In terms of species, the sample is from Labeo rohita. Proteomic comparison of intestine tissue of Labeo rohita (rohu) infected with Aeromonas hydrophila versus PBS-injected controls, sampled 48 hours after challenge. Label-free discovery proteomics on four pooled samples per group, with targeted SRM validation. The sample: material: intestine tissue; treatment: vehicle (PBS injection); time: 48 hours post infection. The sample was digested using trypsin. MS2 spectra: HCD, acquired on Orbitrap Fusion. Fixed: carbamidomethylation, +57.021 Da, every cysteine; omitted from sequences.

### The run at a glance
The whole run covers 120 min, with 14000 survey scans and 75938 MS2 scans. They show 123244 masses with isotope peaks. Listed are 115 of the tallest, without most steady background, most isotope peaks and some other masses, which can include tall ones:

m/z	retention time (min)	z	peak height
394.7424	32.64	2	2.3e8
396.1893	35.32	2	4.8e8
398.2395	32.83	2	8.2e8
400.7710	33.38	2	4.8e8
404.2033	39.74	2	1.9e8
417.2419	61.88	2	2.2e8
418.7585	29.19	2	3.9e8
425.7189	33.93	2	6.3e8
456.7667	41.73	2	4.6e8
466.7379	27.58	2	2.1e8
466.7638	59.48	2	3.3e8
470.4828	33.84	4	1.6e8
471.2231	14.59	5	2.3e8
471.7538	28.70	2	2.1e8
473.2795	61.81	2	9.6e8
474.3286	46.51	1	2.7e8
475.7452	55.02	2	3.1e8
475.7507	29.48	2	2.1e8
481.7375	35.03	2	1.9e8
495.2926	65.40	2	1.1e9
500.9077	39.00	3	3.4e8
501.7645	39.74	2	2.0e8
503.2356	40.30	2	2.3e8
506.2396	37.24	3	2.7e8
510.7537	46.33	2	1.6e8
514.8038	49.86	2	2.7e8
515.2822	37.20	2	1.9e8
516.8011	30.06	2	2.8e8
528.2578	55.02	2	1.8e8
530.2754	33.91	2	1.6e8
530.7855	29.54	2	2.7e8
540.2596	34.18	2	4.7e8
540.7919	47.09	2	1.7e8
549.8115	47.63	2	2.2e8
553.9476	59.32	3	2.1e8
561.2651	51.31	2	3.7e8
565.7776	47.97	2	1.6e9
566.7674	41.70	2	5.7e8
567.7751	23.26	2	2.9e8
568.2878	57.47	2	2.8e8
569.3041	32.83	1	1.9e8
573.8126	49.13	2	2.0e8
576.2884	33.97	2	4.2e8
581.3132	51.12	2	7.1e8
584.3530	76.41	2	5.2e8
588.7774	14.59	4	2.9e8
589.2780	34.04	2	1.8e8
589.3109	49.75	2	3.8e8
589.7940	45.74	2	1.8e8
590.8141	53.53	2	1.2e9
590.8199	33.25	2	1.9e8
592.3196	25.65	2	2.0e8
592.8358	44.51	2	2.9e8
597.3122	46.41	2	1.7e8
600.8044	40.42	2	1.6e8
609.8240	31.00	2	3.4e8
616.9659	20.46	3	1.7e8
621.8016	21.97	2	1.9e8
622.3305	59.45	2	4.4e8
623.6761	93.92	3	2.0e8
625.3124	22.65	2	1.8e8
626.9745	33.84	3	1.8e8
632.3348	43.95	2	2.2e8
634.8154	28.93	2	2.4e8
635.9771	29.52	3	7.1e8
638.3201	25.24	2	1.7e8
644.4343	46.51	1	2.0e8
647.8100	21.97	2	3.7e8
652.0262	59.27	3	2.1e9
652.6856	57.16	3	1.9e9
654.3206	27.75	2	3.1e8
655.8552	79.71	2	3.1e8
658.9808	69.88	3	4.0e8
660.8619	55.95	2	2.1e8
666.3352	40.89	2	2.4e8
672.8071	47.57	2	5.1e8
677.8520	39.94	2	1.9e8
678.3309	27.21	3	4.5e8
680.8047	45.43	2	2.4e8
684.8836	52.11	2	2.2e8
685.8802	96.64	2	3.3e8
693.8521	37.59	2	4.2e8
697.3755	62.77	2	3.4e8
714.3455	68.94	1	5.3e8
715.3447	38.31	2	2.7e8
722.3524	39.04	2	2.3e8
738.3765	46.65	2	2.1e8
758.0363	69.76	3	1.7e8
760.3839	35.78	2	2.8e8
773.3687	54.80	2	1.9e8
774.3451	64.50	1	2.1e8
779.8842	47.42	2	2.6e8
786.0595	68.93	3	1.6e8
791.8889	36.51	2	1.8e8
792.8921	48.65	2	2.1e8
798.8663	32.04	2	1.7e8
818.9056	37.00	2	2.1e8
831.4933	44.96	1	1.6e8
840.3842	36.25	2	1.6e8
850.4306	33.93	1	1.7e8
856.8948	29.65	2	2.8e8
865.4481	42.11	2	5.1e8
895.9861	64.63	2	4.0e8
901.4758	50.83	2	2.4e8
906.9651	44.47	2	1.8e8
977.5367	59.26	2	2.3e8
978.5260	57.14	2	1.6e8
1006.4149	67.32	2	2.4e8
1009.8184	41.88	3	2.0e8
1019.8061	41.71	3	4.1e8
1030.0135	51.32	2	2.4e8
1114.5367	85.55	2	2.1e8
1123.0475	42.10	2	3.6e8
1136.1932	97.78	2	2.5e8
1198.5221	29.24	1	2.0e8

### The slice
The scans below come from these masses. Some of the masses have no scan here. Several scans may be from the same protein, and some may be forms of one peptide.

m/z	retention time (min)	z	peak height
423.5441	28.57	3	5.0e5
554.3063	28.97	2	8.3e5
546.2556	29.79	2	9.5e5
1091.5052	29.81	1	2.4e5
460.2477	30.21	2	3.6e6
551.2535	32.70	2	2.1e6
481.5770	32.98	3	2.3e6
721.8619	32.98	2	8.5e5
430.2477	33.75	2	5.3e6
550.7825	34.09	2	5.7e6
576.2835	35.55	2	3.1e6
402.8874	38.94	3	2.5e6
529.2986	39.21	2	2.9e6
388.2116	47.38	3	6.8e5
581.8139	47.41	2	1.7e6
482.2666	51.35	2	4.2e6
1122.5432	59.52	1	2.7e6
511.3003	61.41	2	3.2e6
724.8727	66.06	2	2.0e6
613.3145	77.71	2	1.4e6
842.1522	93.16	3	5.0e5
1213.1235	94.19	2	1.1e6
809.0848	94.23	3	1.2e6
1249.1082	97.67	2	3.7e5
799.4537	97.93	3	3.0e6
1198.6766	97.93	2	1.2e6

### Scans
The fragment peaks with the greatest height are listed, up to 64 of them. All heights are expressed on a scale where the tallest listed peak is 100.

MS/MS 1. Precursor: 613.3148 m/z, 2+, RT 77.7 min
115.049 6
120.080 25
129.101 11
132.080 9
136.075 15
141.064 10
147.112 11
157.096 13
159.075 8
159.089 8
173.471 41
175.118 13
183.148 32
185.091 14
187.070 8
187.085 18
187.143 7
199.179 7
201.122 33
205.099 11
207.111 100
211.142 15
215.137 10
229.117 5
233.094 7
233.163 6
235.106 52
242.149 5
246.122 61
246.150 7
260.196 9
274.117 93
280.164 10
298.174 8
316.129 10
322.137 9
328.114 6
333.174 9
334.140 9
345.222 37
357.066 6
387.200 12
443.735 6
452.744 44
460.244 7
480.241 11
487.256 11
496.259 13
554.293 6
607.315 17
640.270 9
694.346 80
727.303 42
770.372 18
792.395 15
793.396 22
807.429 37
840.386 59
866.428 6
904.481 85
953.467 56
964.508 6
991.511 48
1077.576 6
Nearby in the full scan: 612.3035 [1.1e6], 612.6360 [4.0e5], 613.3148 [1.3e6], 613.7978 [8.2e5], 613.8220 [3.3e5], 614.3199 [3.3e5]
Fragment assignments:
- y1+, 175.12
- y3+, 345.22
- y4+, 460.24
- y5+, 607.32
- y6+, 694.35
- y7+, 807.43
- y8+, 904.48
- y8++, 452.74
- y9+, 991.51
- y9++, 496.26
- b2+, 235.11
- b3+, 322.14
- y8-H2O++, 443.74
- y9-H2O++, 487.26
- a2+, 207.11
- int(SP-CO), 157.10
- int(PL-CO), 183.15
- int(SP), 185.09
- int(LS), 201.12
- int(PL), 211.14
- int(SPL-H2O), 280.16
- int(SPL), 298.17
- immonium F, 120.08
Proposed sequence: SFSPLSFDGIR
ID confidence: confident, 99%
Next best: none in contention

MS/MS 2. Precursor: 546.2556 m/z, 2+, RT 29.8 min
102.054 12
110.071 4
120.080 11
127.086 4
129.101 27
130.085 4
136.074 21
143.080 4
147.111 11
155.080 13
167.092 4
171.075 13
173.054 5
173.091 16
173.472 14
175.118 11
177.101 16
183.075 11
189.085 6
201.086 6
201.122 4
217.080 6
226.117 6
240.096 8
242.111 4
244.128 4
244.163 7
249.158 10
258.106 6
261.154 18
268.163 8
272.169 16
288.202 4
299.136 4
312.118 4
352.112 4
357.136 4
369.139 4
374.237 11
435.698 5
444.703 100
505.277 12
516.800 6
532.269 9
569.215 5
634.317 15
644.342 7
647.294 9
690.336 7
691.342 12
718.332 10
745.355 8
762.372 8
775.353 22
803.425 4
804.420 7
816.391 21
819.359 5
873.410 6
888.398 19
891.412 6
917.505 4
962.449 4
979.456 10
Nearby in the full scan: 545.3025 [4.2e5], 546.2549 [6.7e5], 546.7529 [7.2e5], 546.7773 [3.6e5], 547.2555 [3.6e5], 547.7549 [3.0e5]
Fragment assignments:
- y1+, 147.11
- y2+, 261.15
- y3+, 374.24
- y4+, 505.28
- y5+, 634.32
- y6+, 762.37
- y7+, 891.41
- y8+, 962.45
- b2+, 201.09
- y1-H2O+, 129.10
- y1-NH3+, 130.09
- y2-NH3+, 244.13
- y6-NH3+, 745.36
- y7-H2O+, 873.41
- b2-H2O+, 183.08
- b3-H2O+, 312.12
- b5-H2O+, 569.22
- a1+, 102.05
- a2+, 173.09
Proposed sequence: EAEQEMLNK
ID confidence: confident, 99%
Next best: none in contention

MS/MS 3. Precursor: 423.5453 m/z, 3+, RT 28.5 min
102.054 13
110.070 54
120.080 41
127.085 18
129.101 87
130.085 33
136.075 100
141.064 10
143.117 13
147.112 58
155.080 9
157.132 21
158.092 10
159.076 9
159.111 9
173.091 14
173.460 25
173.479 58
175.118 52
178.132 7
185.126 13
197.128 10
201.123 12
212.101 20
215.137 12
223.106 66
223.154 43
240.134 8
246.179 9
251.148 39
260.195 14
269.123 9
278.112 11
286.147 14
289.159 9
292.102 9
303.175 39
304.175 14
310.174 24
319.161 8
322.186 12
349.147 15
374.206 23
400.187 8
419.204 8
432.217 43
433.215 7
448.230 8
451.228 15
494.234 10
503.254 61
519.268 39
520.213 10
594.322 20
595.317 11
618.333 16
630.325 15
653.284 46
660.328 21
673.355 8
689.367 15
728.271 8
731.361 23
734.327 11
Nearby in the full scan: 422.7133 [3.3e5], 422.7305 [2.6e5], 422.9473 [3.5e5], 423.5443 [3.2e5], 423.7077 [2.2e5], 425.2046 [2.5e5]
Fragment assignments:
- y1+, 175.12
- y2+, 303.18
- y3+, 432.22
- y4+, 503.25
- y6+, 731.36
- b2+, 251.15
- b3+, 322.19
- b4+, 451.23
- b6+, 653.28
- b8++, 419.20
- y1-NH3+, 158.09
- y2-NH3+, 286.15
- b3-H2O+, 304.18
- b4-H2O+, 433.22
- a2+, 223.15
- immonium E, 102.05
- immonium H, 110.07
Proposed sequence: HIAESDLAEQR
ID confidence: confident, 99%
Next best: none in contention

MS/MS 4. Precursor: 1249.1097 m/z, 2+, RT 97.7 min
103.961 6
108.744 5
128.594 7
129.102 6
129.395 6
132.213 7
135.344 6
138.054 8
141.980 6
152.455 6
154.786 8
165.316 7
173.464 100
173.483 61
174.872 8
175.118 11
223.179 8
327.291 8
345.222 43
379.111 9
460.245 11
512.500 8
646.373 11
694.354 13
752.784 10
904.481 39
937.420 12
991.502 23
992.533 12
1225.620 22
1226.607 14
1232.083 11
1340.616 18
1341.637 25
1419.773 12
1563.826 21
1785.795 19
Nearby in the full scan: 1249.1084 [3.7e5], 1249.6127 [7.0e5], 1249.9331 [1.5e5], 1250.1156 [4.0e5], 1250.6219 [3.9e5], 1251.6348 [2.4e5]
Compared with scan 1, the neutral mass is about 1271.59 Da heavier. Shared peaks include scan 1's y1+, y3+, y4+, y6+, y8+ and y9+.
Fragment assignments:
- y1+, 175.12
- y3+, 345.22
- y4+, 460.25
- y6+, 694.35
- y8+, 904.48
- y9+, 991.50
- y11+, 1225.62
- y12+, 1340.62
- b13-H2O+, 1341.64
Proposed sequence: VLN[Deamidated]GQSISEEVDSFSPLSFDGIR
ID confidence: probable, 85%
Next best: VLNGQ[Deamidated]SISEEVDSFSPLSFDGIR, unlikely, 5%

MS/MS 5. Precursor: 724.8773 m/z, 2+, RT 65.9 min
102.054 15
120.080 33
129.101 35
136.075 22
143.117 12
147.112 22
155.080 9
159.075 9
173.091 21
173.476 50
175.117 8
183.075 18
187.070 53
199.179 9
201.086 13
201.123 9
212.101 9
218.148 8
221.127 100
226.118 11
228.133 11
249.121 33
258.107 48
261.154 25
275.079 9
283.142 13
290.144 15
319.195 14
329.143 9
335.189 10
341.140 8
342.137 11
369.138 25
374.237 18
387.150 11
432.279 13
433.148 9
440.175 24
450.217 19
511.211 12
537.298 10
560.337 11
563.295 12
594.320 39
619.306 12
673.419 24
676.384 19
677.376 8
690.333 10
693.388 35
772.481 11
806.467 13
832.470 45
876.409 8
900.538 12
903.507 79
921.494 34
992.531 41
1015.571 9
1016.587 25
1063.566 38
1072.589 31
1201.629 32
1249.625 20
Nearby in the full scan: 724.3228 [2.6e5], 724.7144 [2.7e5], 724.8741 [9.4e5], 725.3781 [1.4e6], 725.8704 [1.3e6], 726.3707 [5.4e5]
Fragment assignments:
- y1+, 147.11
- y3+, 335.19
- y4+, 450.22
- y5+, 563.30
- y6+, 676.38
- y8+, 832.47
- y9+, 903.51
- y10+, 1016.59
- b2+, 159.08
- b4+, 433.15
- y1-H2O+, 129.10
Proposed sequence: GTNCIAGVLIDSTK
ID confidence: confident, 99%
Next best: none in contention
Looks chimeric with: TFEGDQVLQITAK, charge 2, m/z 725.38; its peaks: y2+ 218.15, b2+ 249.12, y3+ 319.20, y4+ 432.28, y5+ 560.34, y6+ 673.42, y8+ 900.54, y9+ 1015.57, y10+ 1072.59, y11+ 1201.63

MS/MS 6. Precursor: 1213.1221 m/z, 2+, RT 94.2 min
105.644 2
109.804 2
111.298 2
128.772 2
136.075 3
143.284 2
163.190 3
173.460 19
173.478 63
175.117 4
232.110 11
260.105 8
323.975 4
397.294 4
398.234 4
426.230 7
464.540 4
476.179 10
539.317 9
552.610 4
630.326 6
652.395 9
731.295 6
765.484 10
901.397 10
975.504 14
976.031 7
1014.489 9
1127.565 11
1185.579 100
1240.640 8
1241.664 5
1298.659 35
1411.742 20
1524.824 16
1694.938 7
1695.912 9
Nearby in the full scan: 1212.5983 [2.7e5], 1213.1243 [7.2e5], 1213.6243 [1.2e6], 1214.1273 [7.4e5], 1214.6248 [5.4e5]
Fragment assignments:
- y1+, 175.12
- y6+, 630.33
- y11+, 1185.58
- y12+, 1298.66
- y13+, 1411.74
- y14+, 1524.82
- y16+, 1694.94
- b2+, 260.11
- b4+, 476.18
- b7+, 731.30
- b9+, 901.40
- b10+, 1014.49
- b11+, 1127.57
- b12+, 1240.64
- a2+, 232.11
- int(PGTGL), 426.23
- int(PGTGLL), 539.32
Proposed sequence: CVTDPGTGLLLLPISEEAAQNAR
ID confidence: probable, 90%
Next best: none in contention

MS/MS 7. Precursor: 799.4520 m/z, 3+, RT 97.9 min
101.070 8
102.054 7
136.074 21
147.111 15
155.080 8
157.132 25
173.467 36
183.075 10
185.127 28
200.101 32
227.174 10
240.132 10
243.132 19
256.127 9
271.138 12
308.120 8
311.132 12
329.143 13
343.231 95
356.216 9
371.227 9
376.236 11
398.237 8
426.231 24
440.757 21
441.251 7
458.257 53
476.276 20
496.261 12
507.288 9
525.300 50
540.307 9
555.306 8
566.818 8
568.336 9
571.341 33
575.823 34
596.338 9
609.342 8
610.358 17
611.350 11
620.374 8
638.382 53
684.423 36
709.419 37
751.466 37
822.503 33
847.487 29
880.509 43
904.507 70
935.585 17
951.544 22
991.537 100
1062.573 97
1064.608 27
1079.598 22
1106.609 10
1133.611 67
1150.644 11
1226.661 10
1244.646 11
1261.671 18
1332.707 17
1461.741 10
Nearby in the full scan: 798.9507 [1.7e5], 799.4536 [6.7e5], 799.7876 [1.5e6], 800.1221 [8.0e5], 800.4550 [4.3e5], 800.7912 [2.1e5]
Fragment assignments:
- y1+, 147.11
- y3+, 343.23
- y4+, 458.26
- y5+, 571.34
- y6+, 684.42
- y7+, 847.49
- y8+, 904.51
- y9+, 991.54
- y10+, 1062.57
- y11+, 1133.61
- y12+, 1261.67
- y13+, 1332.71
- y14+, 1461.74
- y22++, 1106.61
- b2+, 185.13
- b8+, 709.42
- b9+, 822.50
- b10+, 935.59
- y12-NH3+, 1244.65
- a2+, 157.13
- int(PG), 155.08
- int(AQ), 200.10
- int(LL), 227.17
- int(LE), 243.13
- int(PGT), 256.13
- int(AQA), 271.14
- int(SGY), 308.12
- int(EAQ-H2O), 311.13
- int(EAQ), 329.14
- int(LLE), 356.22
- int(TGLV), 371.23
- int(PGTGL), 426.23
- int(PGTGLV), 525.30
- immonium Q, 101.07
- immonium E, 102.05
- immonium Y, 136.07
Proposed sequence: IAPGTGLVLLEAQAASGYIIDPVK
ID confidence: confident, 99%
Next best: none in contention

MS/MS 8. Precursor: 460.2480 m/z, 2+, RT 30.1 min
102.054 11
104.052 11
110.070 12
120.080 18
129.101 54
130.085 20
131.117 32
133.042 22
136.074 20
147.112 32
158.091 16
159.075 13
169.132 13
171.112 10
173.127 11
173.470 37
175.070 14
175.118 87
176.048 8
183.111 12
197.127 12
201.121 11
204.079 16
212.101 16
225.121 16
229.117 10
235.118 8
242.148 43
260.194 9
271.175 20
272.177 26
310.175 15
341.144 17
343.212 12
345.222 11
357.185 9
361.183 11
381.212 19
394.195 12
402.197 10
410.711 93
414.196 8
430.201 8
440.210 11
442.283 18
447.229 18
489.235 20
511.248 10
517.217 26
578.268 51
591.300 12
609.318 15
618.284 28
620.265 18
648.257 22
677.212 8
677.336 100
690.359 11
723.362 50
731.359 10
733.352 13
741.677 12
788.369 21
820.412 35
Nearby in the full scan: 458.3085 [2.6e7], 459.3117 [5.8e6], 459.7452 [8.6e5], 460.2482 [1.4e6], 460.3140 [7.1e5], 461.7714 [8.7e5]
Fragment assignments:
- y1+, 147.11
- y2+, 310.18
- y3+, 381.21
- y5+, 609.32
- y6+, 723.36
- y7+, 820.41
- y7++, 410.71
- b2+, 197.13
- b4+, 440.21
- y1-H2O+, 129.10
- y1-NH3+, 130.09
- y7-NH3++, 402.20
- a2+, 169.13
- int(PNE), 341.14
- int(NEVA), 414.20
- int(PNEVA), 511.25
- immonium E, 102.05
- immonium Y, 136.07
Proposed sequence: VPNEVAYK
ID confidence: confident, 99%
Next best: none in contention

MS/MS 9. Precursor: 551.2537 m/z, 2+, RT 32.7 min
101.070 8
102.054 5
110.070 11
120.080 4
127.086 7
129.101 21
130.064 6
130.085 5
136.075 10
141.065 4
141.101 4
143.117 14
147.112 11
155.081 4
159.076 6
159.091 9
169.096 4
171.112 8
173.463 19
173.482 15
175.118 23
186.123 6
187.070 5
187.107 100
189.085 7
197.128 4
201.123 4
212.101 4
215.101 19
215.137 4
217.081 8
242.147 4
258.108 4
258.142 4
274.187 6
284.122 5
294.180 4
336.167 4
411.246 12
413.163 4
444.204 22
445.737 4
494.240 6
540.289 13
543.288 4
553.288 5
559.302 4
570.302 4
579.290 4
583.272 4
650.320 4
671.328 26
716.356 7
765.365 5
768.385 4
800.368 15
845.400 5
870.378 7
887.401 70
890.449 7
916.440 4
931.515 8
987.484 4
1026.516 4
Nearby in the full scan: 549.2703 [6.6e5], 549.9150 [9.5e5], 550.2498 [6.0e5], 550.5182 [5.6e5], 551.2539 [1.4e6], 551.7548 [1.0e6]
Fragment assignments:
- y1+, 175.12
- y2+, 274.19
- y3+, 411.25
- y4+, 540.29
- y5+, 671.33
- y5++, 336.17
- y6+, 800.37
- y7+, 887.40
- y7++, 444.20
- b2+, 215.10
- y7-NH3+, 870.38
- b3-H2O+, 284.12
- b4-H2O+, 413.16
- a2+, 187.11
- int(SE-CO), 189.09
- int(SE), 217.08
- immonium E, 102.05
- immonium H, 110.07
Proposed sequence: DVSEMEHVR
ID confidence: confident, 99%
Next best: none in contention
Looks chimeric with: ADAEYYTAAK, charge 2, m/z 551.76; its peaks: y1+ 147.11, b2+ 187.07, b3+ 258.11, y6+ 716.36, y7+ 845.40, y8+ 916.44

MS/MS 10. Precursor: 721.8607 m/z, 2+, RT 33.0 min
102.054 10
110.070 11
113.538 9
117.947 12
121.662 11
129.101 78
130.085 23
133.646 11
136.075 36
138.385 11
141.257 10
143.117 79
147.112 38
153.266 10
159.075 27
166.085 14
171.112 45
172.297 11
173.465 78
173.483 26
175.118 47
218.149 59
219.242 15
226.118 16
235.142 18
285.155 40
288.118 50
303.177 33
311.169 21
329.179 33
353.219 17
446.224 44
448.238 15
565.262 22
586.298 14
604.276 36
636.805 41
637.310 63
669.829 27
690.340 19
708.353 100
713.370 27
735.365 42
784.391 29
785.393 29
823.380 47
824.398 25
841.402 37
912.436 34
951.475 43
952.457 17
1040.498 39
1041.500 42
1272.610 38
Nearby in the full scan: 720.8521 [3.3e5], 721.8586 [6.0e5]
Fragment assignments:
- y1+, 147.11
- y2+, 218.15
- y4+, 448.24
- y6+, 708.35
- y7+, 823.38
- y8+, 951.48
- y11+, 1272.61
- y11++, 636.81
- b2+, 171.11
- b4+, 329.18
- b7+, 735.37
- y1-H2O+, 129.10
- y1-NH3+, 130.09
- y6-H2O+, 690.34
- b4-H2O+, 311.17
- a2+, 143.12
- int(TG), 159.08
- immonium E, 102.05
- immonium Y, 136.08
- y11++ 13C, 637.31
Proposed sequence: AVTGYKDPYTEAK
ID confidence: confident, 99%
Next best: none in contention

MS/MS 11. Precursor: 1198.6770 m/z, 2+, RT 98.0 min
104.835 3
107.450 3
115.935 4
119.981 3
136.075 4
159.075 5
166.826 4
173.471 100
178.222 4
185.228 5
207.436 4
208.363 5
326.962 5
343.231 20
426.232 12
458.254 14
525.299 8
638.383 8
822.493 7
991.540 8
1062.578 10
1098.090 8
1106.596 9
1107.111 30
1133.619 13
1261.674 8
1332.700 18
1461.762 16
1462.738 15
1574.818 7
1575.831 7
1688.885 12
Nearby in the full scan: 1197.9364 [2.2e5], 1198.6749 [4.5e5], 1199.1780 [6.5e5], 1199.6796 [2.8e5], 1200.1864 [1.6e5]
The same neutral mass as scan 7, at another charge and at about the same time. The peaks in common include that scan's y4+, y9+, y10+, y11+, y12+, y13+, y14+ and y22++.
Fragment assignments:
- y3+, 343.23
- y4+, 458.25
- y9+, 991.54
- y10+, 1062.58
- y11+, 1133.62
- y12+, 1261.67
- y13+, 1332.70
- y14+, 1461.76
- y15+, 1574.82
- y22++, 1106.60
- b9+, 822.49
- y22-NH3++, 1098.09
- int(PGTGL), 426.23
- int(PGTGLV), 525.30
- immonium Y, 136.08
- y15+ 13C, 1575.83
Proposed sequence: IAPGTGLVLLEAQAASGYIIDPVK
ID confidence: probable, 90%
Next best: none in contention

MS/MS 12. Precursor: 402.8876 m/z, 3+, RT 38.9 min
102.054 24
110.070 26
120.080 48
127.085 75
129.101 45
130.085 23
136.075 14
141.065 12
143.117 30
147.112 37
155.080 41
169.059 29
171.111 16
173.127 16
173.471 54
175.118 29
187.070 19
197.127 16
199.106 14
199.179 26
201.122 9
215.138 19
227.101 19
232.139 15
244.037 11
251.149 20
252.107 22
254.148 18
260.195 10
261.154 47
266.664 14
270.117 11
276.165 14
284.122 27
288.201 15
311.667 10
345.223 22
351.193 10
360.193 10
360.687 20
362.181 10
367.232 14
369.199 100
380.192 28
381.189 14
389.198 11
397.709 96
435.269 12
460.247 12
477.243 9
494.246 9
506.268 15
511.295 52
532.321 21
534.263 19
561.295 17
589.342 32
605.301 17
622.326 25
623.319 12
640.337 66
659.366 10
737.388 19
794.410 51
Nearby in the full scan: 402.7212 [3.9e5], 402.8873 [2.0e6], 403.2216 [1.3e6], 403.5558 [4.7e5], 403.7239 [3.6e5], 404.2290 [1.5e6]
Fragment assignments:
- y1+, 147.11
- y2+, 261.15
- y4+, 511.30
- y5+, 640.34
- y6+, 737.39
- y6++, 369.20
- y7+, 794.41
- y7++, 397.71
- b2+, 187.07
- y1-H2O+, 129.10
- y1-NH3+, 130.09
- y3-NH3+, 381.19
- y5-H2O+, 622.33
- y5-H2O++, 311.67
- y6-H2O++, 360.19
- y6-NH3++, 360.69
- y7-NH3++, 389.20
- b2-H2O+, 169.06
- a1+, 102.05
- int(GP-CO), 127.09
- int(GL-CO), 143.12
- int(GP), 155.08
- int(GL), 171.11
- int(PE-CO), 199.11
- int(PE), 227.10
- int(LH), 251.15
- int(HN), 252.11
- int(GPE), 284.12
- int(ELH-H2O), 362.18
- int(ELH), 380.19
- int(PELH), 477.24
- immonium H, 110.07
Proposed sequence: EGLIGPELHNK
ID confidence: confident, 99%
Next best: none in contention

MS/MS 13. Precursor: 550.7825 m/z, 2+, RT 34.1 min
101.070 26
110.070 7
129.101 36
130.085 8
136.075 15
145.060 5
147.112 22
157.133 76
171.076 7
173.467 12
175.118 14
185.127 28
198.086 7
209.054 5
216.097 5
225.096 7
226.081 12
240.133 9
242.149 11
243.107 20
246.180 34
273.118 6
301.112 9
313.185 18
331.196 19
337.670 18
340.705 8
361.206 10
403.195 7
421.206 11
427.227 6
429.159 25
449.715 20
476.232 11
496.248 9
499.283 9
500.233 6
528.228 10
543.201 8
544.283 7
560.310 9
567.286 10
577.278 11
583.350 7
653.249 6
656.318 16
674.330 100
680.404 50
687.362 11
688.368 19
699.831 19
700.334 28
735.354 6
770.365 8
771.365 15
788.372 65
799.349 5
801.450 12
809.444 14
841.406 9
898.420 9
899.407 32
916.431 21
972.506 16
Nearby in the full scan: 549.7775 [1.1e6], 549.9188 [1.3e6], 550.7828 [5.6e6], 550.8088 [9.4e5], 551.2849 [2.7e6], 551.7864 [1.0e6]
Fragment assignments:
- y1+, 147.11
- y2+, 246.18
- y3+, 361.21
- y4+, 476.23
- y5+, 577.28
- y6+, 674.33
- y6++, 337.67
- y7+, 788.37
- y8+, 916.43
- b2+, 185.13
- b3+, 313.19
- b4+, 427.23
- y1-H2O+, 129.10
- y1-NH3+, 130.09
- y6-H2O+, 656.32
- y7-H2O+, 770.37
- y8-H2O+, 898.42
- y8-NH3+, 899.41
- y8-H2O++, 449.72
- a2+, 157.13
- int(LQ), 242.15
- int(QN), 243.11
- int(PTDD), 429.16
- int(PTDDV), 528.23
- immonium Q, 101.07
Proposed sequence: ALQNPTDDVK
ID confidence: confident, 99%
Next best: none in contention

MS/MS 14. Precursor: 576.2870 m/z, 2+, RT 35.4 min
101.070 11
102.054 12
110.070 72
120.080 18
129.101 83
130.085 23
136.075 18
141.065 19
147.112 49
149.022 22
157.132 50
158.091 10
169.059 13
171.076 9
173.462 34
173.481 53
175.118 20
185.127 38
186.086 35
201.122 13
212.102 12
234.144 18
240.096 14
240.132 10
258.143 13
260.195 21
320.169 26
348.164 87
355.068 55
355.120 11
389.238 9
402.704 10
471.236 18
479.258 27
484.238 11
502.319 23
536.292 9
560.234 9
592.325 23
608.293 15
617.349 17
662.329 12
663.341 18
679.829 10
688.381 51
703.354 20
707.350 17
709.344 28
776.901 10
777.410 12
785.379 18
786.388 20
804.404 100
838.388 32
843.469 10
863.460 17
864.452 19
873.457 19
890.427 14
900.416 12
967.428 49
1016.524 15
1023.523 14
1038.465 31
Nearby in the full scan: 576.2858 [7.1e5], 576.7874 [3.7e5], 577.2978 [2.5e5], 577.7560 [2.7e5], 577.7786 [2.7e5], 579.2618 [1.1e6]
Fragment assignments:
- y1+, 147.11
- y4+, 479.26
- y5+, 608.29
- y6+, 709.34
- y7+, 838.39
- y8+, 967.43
- y9+, 1038.47
- b2+, 185.13
- y1-H2O+, 129.10
- y1-NH3+, 130.09
- y2-NH3+, 258.14
- a2+, 157.13
- immonium Q, 101.07
- immonium E, 102.05
- immonium F, 120.08
Proposed sequence: LAEETEGFQK
ID confidence: probable, 90%
Next best: none in contention

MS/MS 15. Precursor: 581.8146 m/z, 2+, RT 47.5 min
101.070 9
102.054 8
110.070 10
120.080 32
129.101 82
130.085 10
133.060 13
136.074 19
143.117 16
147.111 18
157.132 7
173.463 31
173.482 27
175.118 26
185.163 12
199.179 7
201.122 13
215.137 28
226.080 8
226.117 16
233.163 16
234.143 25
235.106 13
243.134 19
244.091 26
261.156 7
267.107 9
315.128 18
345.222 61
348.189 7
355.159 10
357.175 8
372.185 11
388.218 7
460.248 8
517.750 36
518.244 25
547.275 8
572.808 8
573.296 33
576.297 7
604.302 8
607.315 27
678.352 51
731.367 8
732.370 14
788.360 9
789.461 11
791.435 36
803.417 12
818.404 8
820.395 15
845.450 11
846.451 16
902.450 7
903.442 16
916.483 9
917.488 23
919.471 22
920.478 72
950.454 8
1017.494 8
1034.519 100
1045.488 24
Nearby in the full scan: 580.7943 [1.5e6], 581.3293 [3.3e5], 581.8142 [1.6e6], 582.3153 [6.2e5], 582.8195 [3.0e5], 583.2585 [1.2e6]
Fragment assignments:
- y1+, 175.12
- y3+, 345.22
- y4+, 460.25
- y5+, 607.32
- y6+, 678.35
- y7+, 791.44
- y8+, 920.48
- y9+, 1034.52
- b3+, 372.19
- b7+, 818.40
- y8-NH3+, 903.44
- y9-NH3+, 1017.49
- b2-NH3+, 226.12
- b3-NH3+, 355.16
- parent-H2O++, 572.81
- parent-NH3++, 573.30
- int(EL-CO), 215.14
- int(NE-H2O), 226.08
- int(EL), 243.13
- int(NE), 244.09
- int(NEL), 357.18
- immonium E, 102.05
- immonium F, 120.08
Proposed sequence: KNELAFDGLR
ID confidence: confident, 99%
Next best: none in contention

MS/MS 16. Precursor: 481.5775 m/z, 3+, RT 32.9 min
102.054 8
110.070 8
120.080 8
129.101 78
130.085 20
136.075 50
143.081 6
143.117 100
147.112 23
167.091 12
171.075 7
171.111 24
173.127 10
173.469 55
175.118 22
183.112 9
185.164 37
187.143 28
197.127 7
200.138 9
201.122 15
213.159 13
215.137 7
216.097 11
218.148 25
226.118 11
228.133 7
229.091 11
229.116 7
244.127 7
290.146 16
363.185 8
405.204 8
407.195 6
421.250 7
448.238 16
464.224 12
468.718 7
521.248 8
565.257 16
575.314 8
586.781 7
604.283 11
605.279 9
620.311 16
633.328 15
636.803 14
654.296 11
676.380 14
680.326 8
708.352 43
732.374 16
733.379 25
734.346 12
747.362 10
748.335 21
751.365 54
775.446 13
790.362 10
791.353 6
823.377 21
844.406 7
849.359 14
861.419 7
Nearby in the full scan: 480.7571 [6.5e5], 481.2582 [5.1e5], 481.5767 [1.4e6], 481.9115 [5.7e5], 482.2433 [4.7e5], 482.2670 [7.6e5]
Same neutral mass as scan 10, at another charge and at about the same time. Shared peaks include scan 10's b2+, y1+, y2+, y4+, y6+, y7+ and y11++.
Fragment assignments:
- y1+, 147.11
- y2+, 218.15
- y4+, 448.24
- y6+, 708.35
- y7+, 823.38
- y11++, 636.80
- b2+, 171.11
- y1-H2O+, 129.10
- y1-NH3+, 130.09
- y2-H2O+, 200.14
- y2-NH3+, 201.12
- b11-H2O++, 604.28
- a2+, 143.12
- immonium E, 102.05
- immonium Y, 136.08
Proposed sequence: AVTGYKDPYTEAK
ID confidence: confident, 99%
Next best: none in contention

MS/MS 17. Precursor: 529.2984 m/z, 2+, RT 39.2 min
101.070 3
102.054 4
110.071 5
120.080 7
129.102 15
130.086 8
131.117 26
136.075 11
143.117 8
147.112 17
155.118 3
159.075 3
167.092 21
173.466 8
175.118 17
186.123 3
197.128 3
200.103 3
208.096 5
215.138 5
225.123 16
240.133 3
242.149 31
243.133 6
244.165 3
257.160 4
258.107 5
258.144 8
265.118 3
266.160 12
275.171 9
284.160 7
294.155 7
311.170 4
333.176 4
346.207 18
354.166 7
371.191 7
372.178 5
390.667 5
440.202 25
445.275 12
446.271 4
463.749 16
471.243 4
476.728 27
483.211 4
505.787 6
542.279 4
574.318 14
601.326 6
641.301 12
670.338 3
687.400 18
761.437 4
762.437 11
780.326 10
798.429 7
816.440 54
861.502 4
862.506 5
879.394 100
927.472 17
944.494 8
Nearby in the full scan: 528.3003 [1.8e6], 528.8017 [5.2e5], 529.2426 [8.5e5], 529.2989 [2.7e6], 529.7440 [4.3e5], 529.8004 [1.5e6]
Fragment assignments:
- y1+, 147.11
- y2+, 275.17
- y3+, 346.21
- y4+, 445.28
- y5+, 574.32
- y6+, 687.40
- y7+, 816.44
- y8+, 944.49
- b2+, 242.15
- b3+, 371.19
- y1-H2O+, 129.10
- y1-NH3+, 130.09
- y2-H2O+, 257.16
- y2-NH3+, 258.14
- y7-H2O+, 798.43
- y8-NH3+, 927.47
- y8-H2O++, 463.75
- b2-NH3+, 225.12
- b3-NH3+, 354.17
- int(ELE), 372.18
- int(ELEV), 471.24
- immonium Q, 101.07
- immonium E, 102.05
Proposed sequence: LQELEVAQK
ID confidence: confident, 99%
Next best: none in contention

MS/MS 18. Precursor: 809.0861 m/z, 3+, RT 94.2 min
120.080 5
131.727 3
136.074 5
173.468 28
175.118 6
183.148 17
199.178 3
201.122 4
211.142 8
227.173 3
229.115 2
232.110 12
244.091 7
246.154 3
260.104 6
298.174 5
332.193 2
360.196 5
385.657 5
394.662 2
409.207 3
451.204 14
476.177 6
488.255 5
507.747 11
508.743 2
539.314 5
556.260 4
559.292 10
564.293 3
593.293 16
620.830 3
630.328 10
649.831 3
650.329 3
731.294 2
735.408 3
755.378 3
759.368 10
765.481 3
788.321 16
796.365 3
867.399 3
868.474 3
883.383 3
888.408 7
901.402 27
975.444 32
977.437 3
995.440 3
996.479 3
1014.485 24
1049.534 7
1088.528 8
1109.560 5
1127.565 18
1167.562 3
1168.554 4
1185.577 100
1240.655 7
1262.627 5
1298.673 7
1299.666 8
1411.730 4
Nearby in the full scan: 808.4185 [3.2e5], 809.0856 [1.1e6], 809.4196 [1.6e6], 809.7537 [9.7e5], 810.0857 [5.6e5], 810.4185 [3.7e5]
Same neutral mass as scan 6, at another charge and at about the same time. Shared peaks include scan 6's b10+, b11+, b12+, y1+, y6+, y11+, y12+ and y13+.
Fragment assignments:
- y1+, 175.12
- y2+, 246.15
- y3+, 360.20
- y4+, 488.26
- y5+, 559.29
- y6+, 630.33
- y7+, 759.37
- y8+, 888.41
- y9+, 975.44
- y10+, 1088.53
- y11+, 1185.58
- y11++, 593.29
- y12+, 1298.67
- y12++, 649.83
- y13+, 1411.73
- b2+, 260.10
- b4+, 476.18
- b7+, 731.29
- b8+, 788.32
- b9+, 901.40
- b10+, 1014.49
- b11+, 1127.57
- b12+, 1240.66
- y11-H2O+, 1167.56
- y11-NH3+, 1168.55
- b9-H2O+, 883.38
- b10-H2O+, 996.48
- b11-H2O+, 1109.56
- a2+, 232.11
- int(LP-CO), 183.15
- int(LL-CO), 199.18
- int(VT), 201.12
- int(LP), 211.14
- int(LL), 227.17
- int(PIS), 298.17
- int(PGTGLL), 539.31
- int(PISEE), 556.26
- y12++ 13C, 650.33
- y12+ 13C, 1299.67
Proposed sequence: CVTDPGTGLLLLPISEEAAQNAR
ID confidence: confident, 99%
Next best: none in contention

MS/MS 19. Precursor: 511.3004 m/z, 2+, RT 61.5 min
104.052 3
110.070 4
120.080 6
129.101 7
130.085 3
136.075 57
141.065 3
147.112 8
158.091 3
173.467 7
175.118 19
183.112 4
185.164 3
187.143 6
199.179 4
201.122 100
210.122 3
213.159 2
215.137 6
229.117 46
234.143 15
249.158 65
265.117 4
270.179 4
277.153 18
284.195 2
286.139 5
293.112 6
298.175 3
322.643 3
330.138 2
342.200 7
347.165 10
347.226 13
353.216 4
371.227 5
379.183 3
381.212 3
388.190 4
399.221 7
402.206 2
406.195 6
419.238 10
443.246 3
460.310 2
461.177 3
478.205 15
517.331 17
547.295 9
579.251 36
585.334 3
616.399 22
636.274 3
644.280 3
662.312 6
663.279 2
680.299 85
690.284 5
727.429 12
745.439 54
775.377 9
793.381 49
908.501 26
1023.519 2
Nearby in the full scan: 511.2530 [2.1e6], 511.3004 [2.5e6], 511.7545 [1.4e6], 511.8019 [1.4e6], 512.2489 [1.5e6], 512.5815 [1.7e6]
Fragment assignments:
- y1+, 147.11
- y2+, 234.14
- y3+, 347.23
- y4+, 460.31
- y5+, 517.33
- y6+, 616.40
- y7+, 745.44
- y8+, 908.50
- b2+, 277.15
- b3+, 406.20
- y1-H2O+, 129.10
- y1-NH3+, 130.09
- y7-H2O+, 727.43
- a2+, 249.16
- int(VGL), 270.18
- int(GLL), 284.20
- int(EVG), 286.14
- int(GLLS), 371.23
- int(EVGL), 399.22
- immonium Y, 136.08
Proposed sequence: LYEVGLLSK
ID confidence: confident, 99%
Next best: none in contention
Looks chimeric with: DLLTTMGDR, charge 2, m/z 511.25; its peaks: y1+ 175.12, b2+ 229.12, b3+ 342.20, y3+ 347.17, b4+ 443.25, y4+ 478.21, y5+ 579.25, y6+ 680.30, y7+ 793.38

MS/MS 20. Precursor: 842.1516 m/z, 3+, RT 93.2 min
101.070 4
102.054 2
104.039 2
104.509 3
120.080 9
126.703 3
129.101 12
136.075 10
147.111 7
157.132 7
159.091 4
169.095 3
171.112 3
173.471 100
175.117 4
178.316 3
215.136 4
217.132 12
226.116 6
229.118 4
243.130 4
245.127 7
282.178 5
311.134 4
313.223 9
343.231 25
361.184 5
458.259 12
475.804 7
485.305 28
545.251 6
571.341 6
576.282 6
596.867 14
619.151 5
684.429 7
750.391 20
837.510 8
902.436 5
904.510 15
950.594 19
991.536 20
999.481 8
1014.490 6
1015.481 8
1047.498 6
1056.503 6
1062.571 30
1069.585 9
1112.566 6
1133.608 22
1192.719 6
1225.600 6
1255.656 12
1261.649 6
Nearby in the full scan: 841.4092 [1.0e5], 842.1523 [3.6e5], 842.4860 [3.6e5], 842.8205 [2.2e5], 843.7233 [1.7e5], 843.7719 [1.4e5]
Compared with scan 11, the neutral mass is about 128.09 Da heavier. Shared peaks include scan 11's y3+, y4+, y9+, y10+ and y11+. Shifted by that mass: that scan's b9+ to 950.59 (b10+ here).
Fragment assignments:
- y1+, 147.11
- y3+, 343.23
- y4+, 458.26
- y5+, 571.34
- y6+, 684.43
- y8+, 904.51
- y9+, 991.54
- y10+, 1062.57
- y11+, 1133.61
- b3+, 313.22
- b9+, 837.51
- b10+, 950.59
- b10++, 475.80
- b12+, 1192.72
- b12++, 596.87
- y1-H2O+, 129.10
- int(APG), 226.12
- immonium Q, 101.07
- immonium E, 102.05
- immonium Y, 136.08
Proposed sequence: KIAPGTGLVLLEAQAASGYIIDPVK
ID confidence: confident, 99%
Next best: none in contention
Looks chimeric with: ALPFWNEEIVPQIK, charge 2, m/z 842.46; its peaks: b3+ 282.18, y4+ 485.31, y9+ 1069.59, y10+ 1255.66

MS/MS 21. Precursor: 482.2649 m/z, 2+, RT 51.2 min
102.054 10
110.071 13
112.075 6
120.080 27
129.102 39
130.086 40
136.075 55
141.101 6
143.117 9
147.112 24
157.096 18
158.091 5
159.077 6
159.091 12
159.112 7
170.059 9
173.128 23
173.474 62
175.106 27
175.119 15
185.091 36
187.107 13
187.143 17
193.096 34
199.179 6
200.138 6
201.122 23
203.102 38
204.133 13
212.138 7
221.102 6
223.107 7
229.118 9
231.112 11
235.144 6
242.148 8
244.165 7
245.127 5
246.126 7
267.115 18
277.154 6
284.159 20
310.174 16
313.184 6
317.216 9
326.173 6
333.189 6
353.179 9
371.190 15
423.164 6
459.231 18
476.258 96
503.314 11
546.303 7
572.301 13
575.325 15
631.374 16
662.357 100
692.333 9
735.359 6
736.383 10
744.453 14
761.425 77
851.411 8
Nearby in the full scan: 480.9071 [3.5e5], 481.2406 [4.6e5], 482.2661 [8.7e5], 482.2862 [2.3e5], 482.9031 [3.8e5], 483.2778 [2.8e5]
Fragment assignments:
- y1+, 175.12
- y4+, 476.26
- y5+, 575.33
- y6+, 662.36
- y7+, 761.43
- b2+, 203.10
- y1-NH3+, 158.09
- y4-NH3+, 459.23
- b2-H2O+, 185.09
- b3-H2O+, 284.16
- b4-H2O+, 371.19
- a2+, 175.11
- int(VS-CO), 159.11
- int(TV-CO), 173.13
- int(VS), 187.11
- int(TV), 201.12
- int(PF), 245.13
- immonium F, 120.08
Proposed sequence: TTVSVPFGR
ID confidence: confident, 99%
Next best: none in contention

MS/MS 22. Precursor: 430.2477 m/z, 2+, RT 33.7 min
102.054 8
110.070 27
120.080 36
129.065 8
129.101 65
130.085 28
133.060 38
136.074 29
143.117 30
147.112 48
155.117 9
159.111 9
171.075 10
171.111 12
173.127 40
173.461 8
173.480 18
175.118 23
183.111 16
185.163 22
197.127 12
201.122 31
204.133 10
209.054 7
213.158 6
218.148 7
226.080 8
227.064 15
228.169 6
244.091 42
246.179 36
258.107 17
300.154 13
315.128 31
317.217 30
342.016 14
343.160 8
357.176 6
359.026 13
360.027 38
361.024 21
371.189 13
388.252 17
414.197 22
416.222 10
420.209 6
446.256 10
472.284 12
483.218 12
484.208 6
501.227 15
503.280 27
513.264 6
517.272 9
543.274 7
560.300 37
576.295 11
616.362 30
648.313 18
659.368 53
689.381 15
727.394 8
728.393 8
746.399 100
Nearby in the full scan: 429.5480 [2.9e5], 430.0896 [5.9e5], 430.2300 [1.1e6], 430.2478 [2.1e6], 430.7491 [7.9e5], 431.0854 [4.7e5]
Fragment assignments:
- y1+, 147.11
- y2+, 246.18
- y3+, 317.22
- y4+, 446.26
- y5+, 560.30
- y6+, 659.37
- y7+, 746.40
- b2+, 201.12
- b5+, 543.27
- y1-H2O+, 129.10
- y1-NH3+, 130.09
- y2-H2O+, 228.17
- y7-H2O+, 728.39
- b2-H2O+, 183.11
- a2+, 173.13
- int(EAV), 300.15
- int(NEA), 315.13
- int(VNE), 343.16
- int(VNEA), 414.20
- immonium E, 102.05
Proposed sequence: LSVNEAVK
ID confidence: confident, 99%
Next best: none in contention

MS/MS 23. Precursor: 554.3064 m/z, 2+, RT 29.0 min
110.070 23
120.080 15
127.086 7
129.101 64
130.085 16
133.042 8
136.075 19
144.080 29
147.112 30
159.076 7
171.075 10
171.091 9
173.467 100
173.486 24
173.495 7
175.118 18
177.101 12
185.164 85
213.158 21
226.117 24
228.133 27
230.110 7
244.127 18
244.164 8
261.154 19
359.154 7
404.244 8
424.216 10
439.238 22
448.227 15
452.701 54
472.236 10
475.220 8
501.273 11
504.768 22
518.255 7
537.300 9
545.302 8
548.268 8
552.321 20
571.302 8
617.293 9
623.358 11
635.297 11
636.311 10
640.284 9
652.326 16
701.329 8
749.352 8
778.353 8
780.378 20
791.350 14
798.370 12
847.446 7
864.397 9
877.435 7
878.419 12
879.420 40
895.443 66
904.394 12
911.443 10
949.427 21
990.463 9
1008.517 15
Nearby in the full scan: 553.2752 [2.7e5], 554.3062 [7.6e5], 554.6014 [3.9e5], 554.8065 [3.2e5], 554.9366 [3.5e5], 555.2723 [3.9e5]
Fragment assignments:
- y1+, 147.11
- y2+, 261.15
- y3+, 424.22
- y4+, 537.30
- y5+, 652.33
- y7+, 895.44
- y7++, 448.23
- y8++, 504.77
- b2+, 213.16
- b5+, 571.30
- b7+, 847.45
- y1-H2O+, 129.10
- y1-NH3+, 130.09
- y2-NH3+, 244.13
- y5-NH3+, 635.30
- y7-H2O+, 877.44
- y7-NH3+, 878.42
- a2+, 185.16
- parent-H2O++, 545.30
- int(DKD), 359.15
- int(IDKD), 472.24
- immonium Y, 136.08
Proposed sequence: VIDKDLYNK
ID confidence: confident, 99%
Next best: none in contention
Looks chimeric with: RGPQLACTGSDDGTVK, charge 3, m/z 554.60; its peaks: y4+ 404.24, b4+ 439.24, b5+ 552.32, b6+ 623.36, y8+ 778.35

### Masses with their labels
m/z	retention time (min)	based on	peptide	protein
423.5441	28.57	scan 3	HIAESDLAEQR	Plectin (A0ABQ8LYS5)
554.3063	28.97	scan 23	VIDKDLYNK	Plectin (A0ABQ8LYS5)
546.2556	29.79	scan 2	EAEQEMLNK	Plectin (A0ABQ8LYS5)
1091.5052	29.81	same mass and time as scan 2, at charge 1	EAEQEMLNK	Plectin (A0ABQ8LYS5)
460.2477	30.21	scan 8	VPNEVAYK	Plectin (A0ABQ8LYS5)
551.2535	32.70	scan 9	DVSEMEHVR	Plectin (A0ABQ8LYS5)
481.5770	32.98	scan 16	AVTGYKDPYTEAK	Plectin (A0ABQ8LYS5)
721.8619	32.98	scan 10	AVTGYKDPYTEAK	Plectin (A0ABQ8LYS5)
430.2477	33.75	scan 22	LSVNEAVK	Plectin (A0ABQ8LYS5)
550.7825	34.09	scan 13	ALQNPTDDVK	Plectin (A0ABQ8LYS5)
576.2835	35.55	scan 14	LAEETEGFQK	Plectin (A0ABQ8LYS5)
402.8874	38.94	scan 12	EGLIGPELHNK	Plectin (A0ABQ8LYS5)
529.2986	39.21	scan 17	LQELEVAQK	Plectin (A0ABQ8LYS5)
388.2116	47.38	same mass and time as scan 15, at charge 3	KNELAFDGLR	Plectin (A0ABQ8LYS5)
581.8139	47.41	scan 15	KNELAFDGLR	Plectin (A0ABQ8LYS5)
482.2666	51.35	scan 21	TTVSVPFGR	Plectin (A0ABQ8LYS5)
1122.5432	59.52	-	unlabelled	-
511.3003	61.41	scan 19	LYEVGLLSK	Plectin (A0ABQ8LYS5)
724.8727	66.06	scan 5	GTNCIAGVLIDSTK	Plectin (A0ABQ8LYS5)
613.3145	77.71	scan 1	SFSPLSFDGIR	Plectin (A0ABQ8LYS5)
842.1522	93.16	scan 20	KIAPGTGLVLLEAQAASGYIIDPVK	Plectin (A0ABQ8LYS5)
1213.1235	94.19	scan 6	CVTDPGTGLLLLPISEEAAQNAR	Plectin (A0ABQ8LYS5)
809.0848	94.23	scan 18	CVTDPGTGLLLLPISEEAAQNAR	Plectin (A0ABQ8LYS5)
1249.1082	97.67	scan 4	VLN[Deamidated]GQSISEEVDSFSPLSFDGIR	Plectin (A0ABQ8LYS5)
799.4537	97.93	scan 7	IAPGTGLVLLEAQAASGYIIDPVK	Plectin (A0ABQ8LYS5)
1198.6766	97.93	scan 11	IAPGTGLVLLEAQAASGYIIDPVK	Plectin (A0ABQ8LYS5)

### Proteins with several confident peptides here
- Scans 1, 2, 3, 4, 5, 6, 7, 8, 9, 10, 11, 12, 13, 14, 15, 16, 17, 18, 19, 20, 21, 22 and 23: 20 peptides of Plectin (H4Q32_024422, A0ABQ8LYS5). These scans cover residues 2228-2238, 2290-2299, 2496-2504, 2533-2541, 2555-2577, 2585-2593, 2646-2670, 2674-2692, 2699-2711, 2750-2757, 2768-2777, 2797-2819, 2833-2841, 2894-2903, 2916-2924, 2934-2942 and 2947-2960 of its 4445 residues.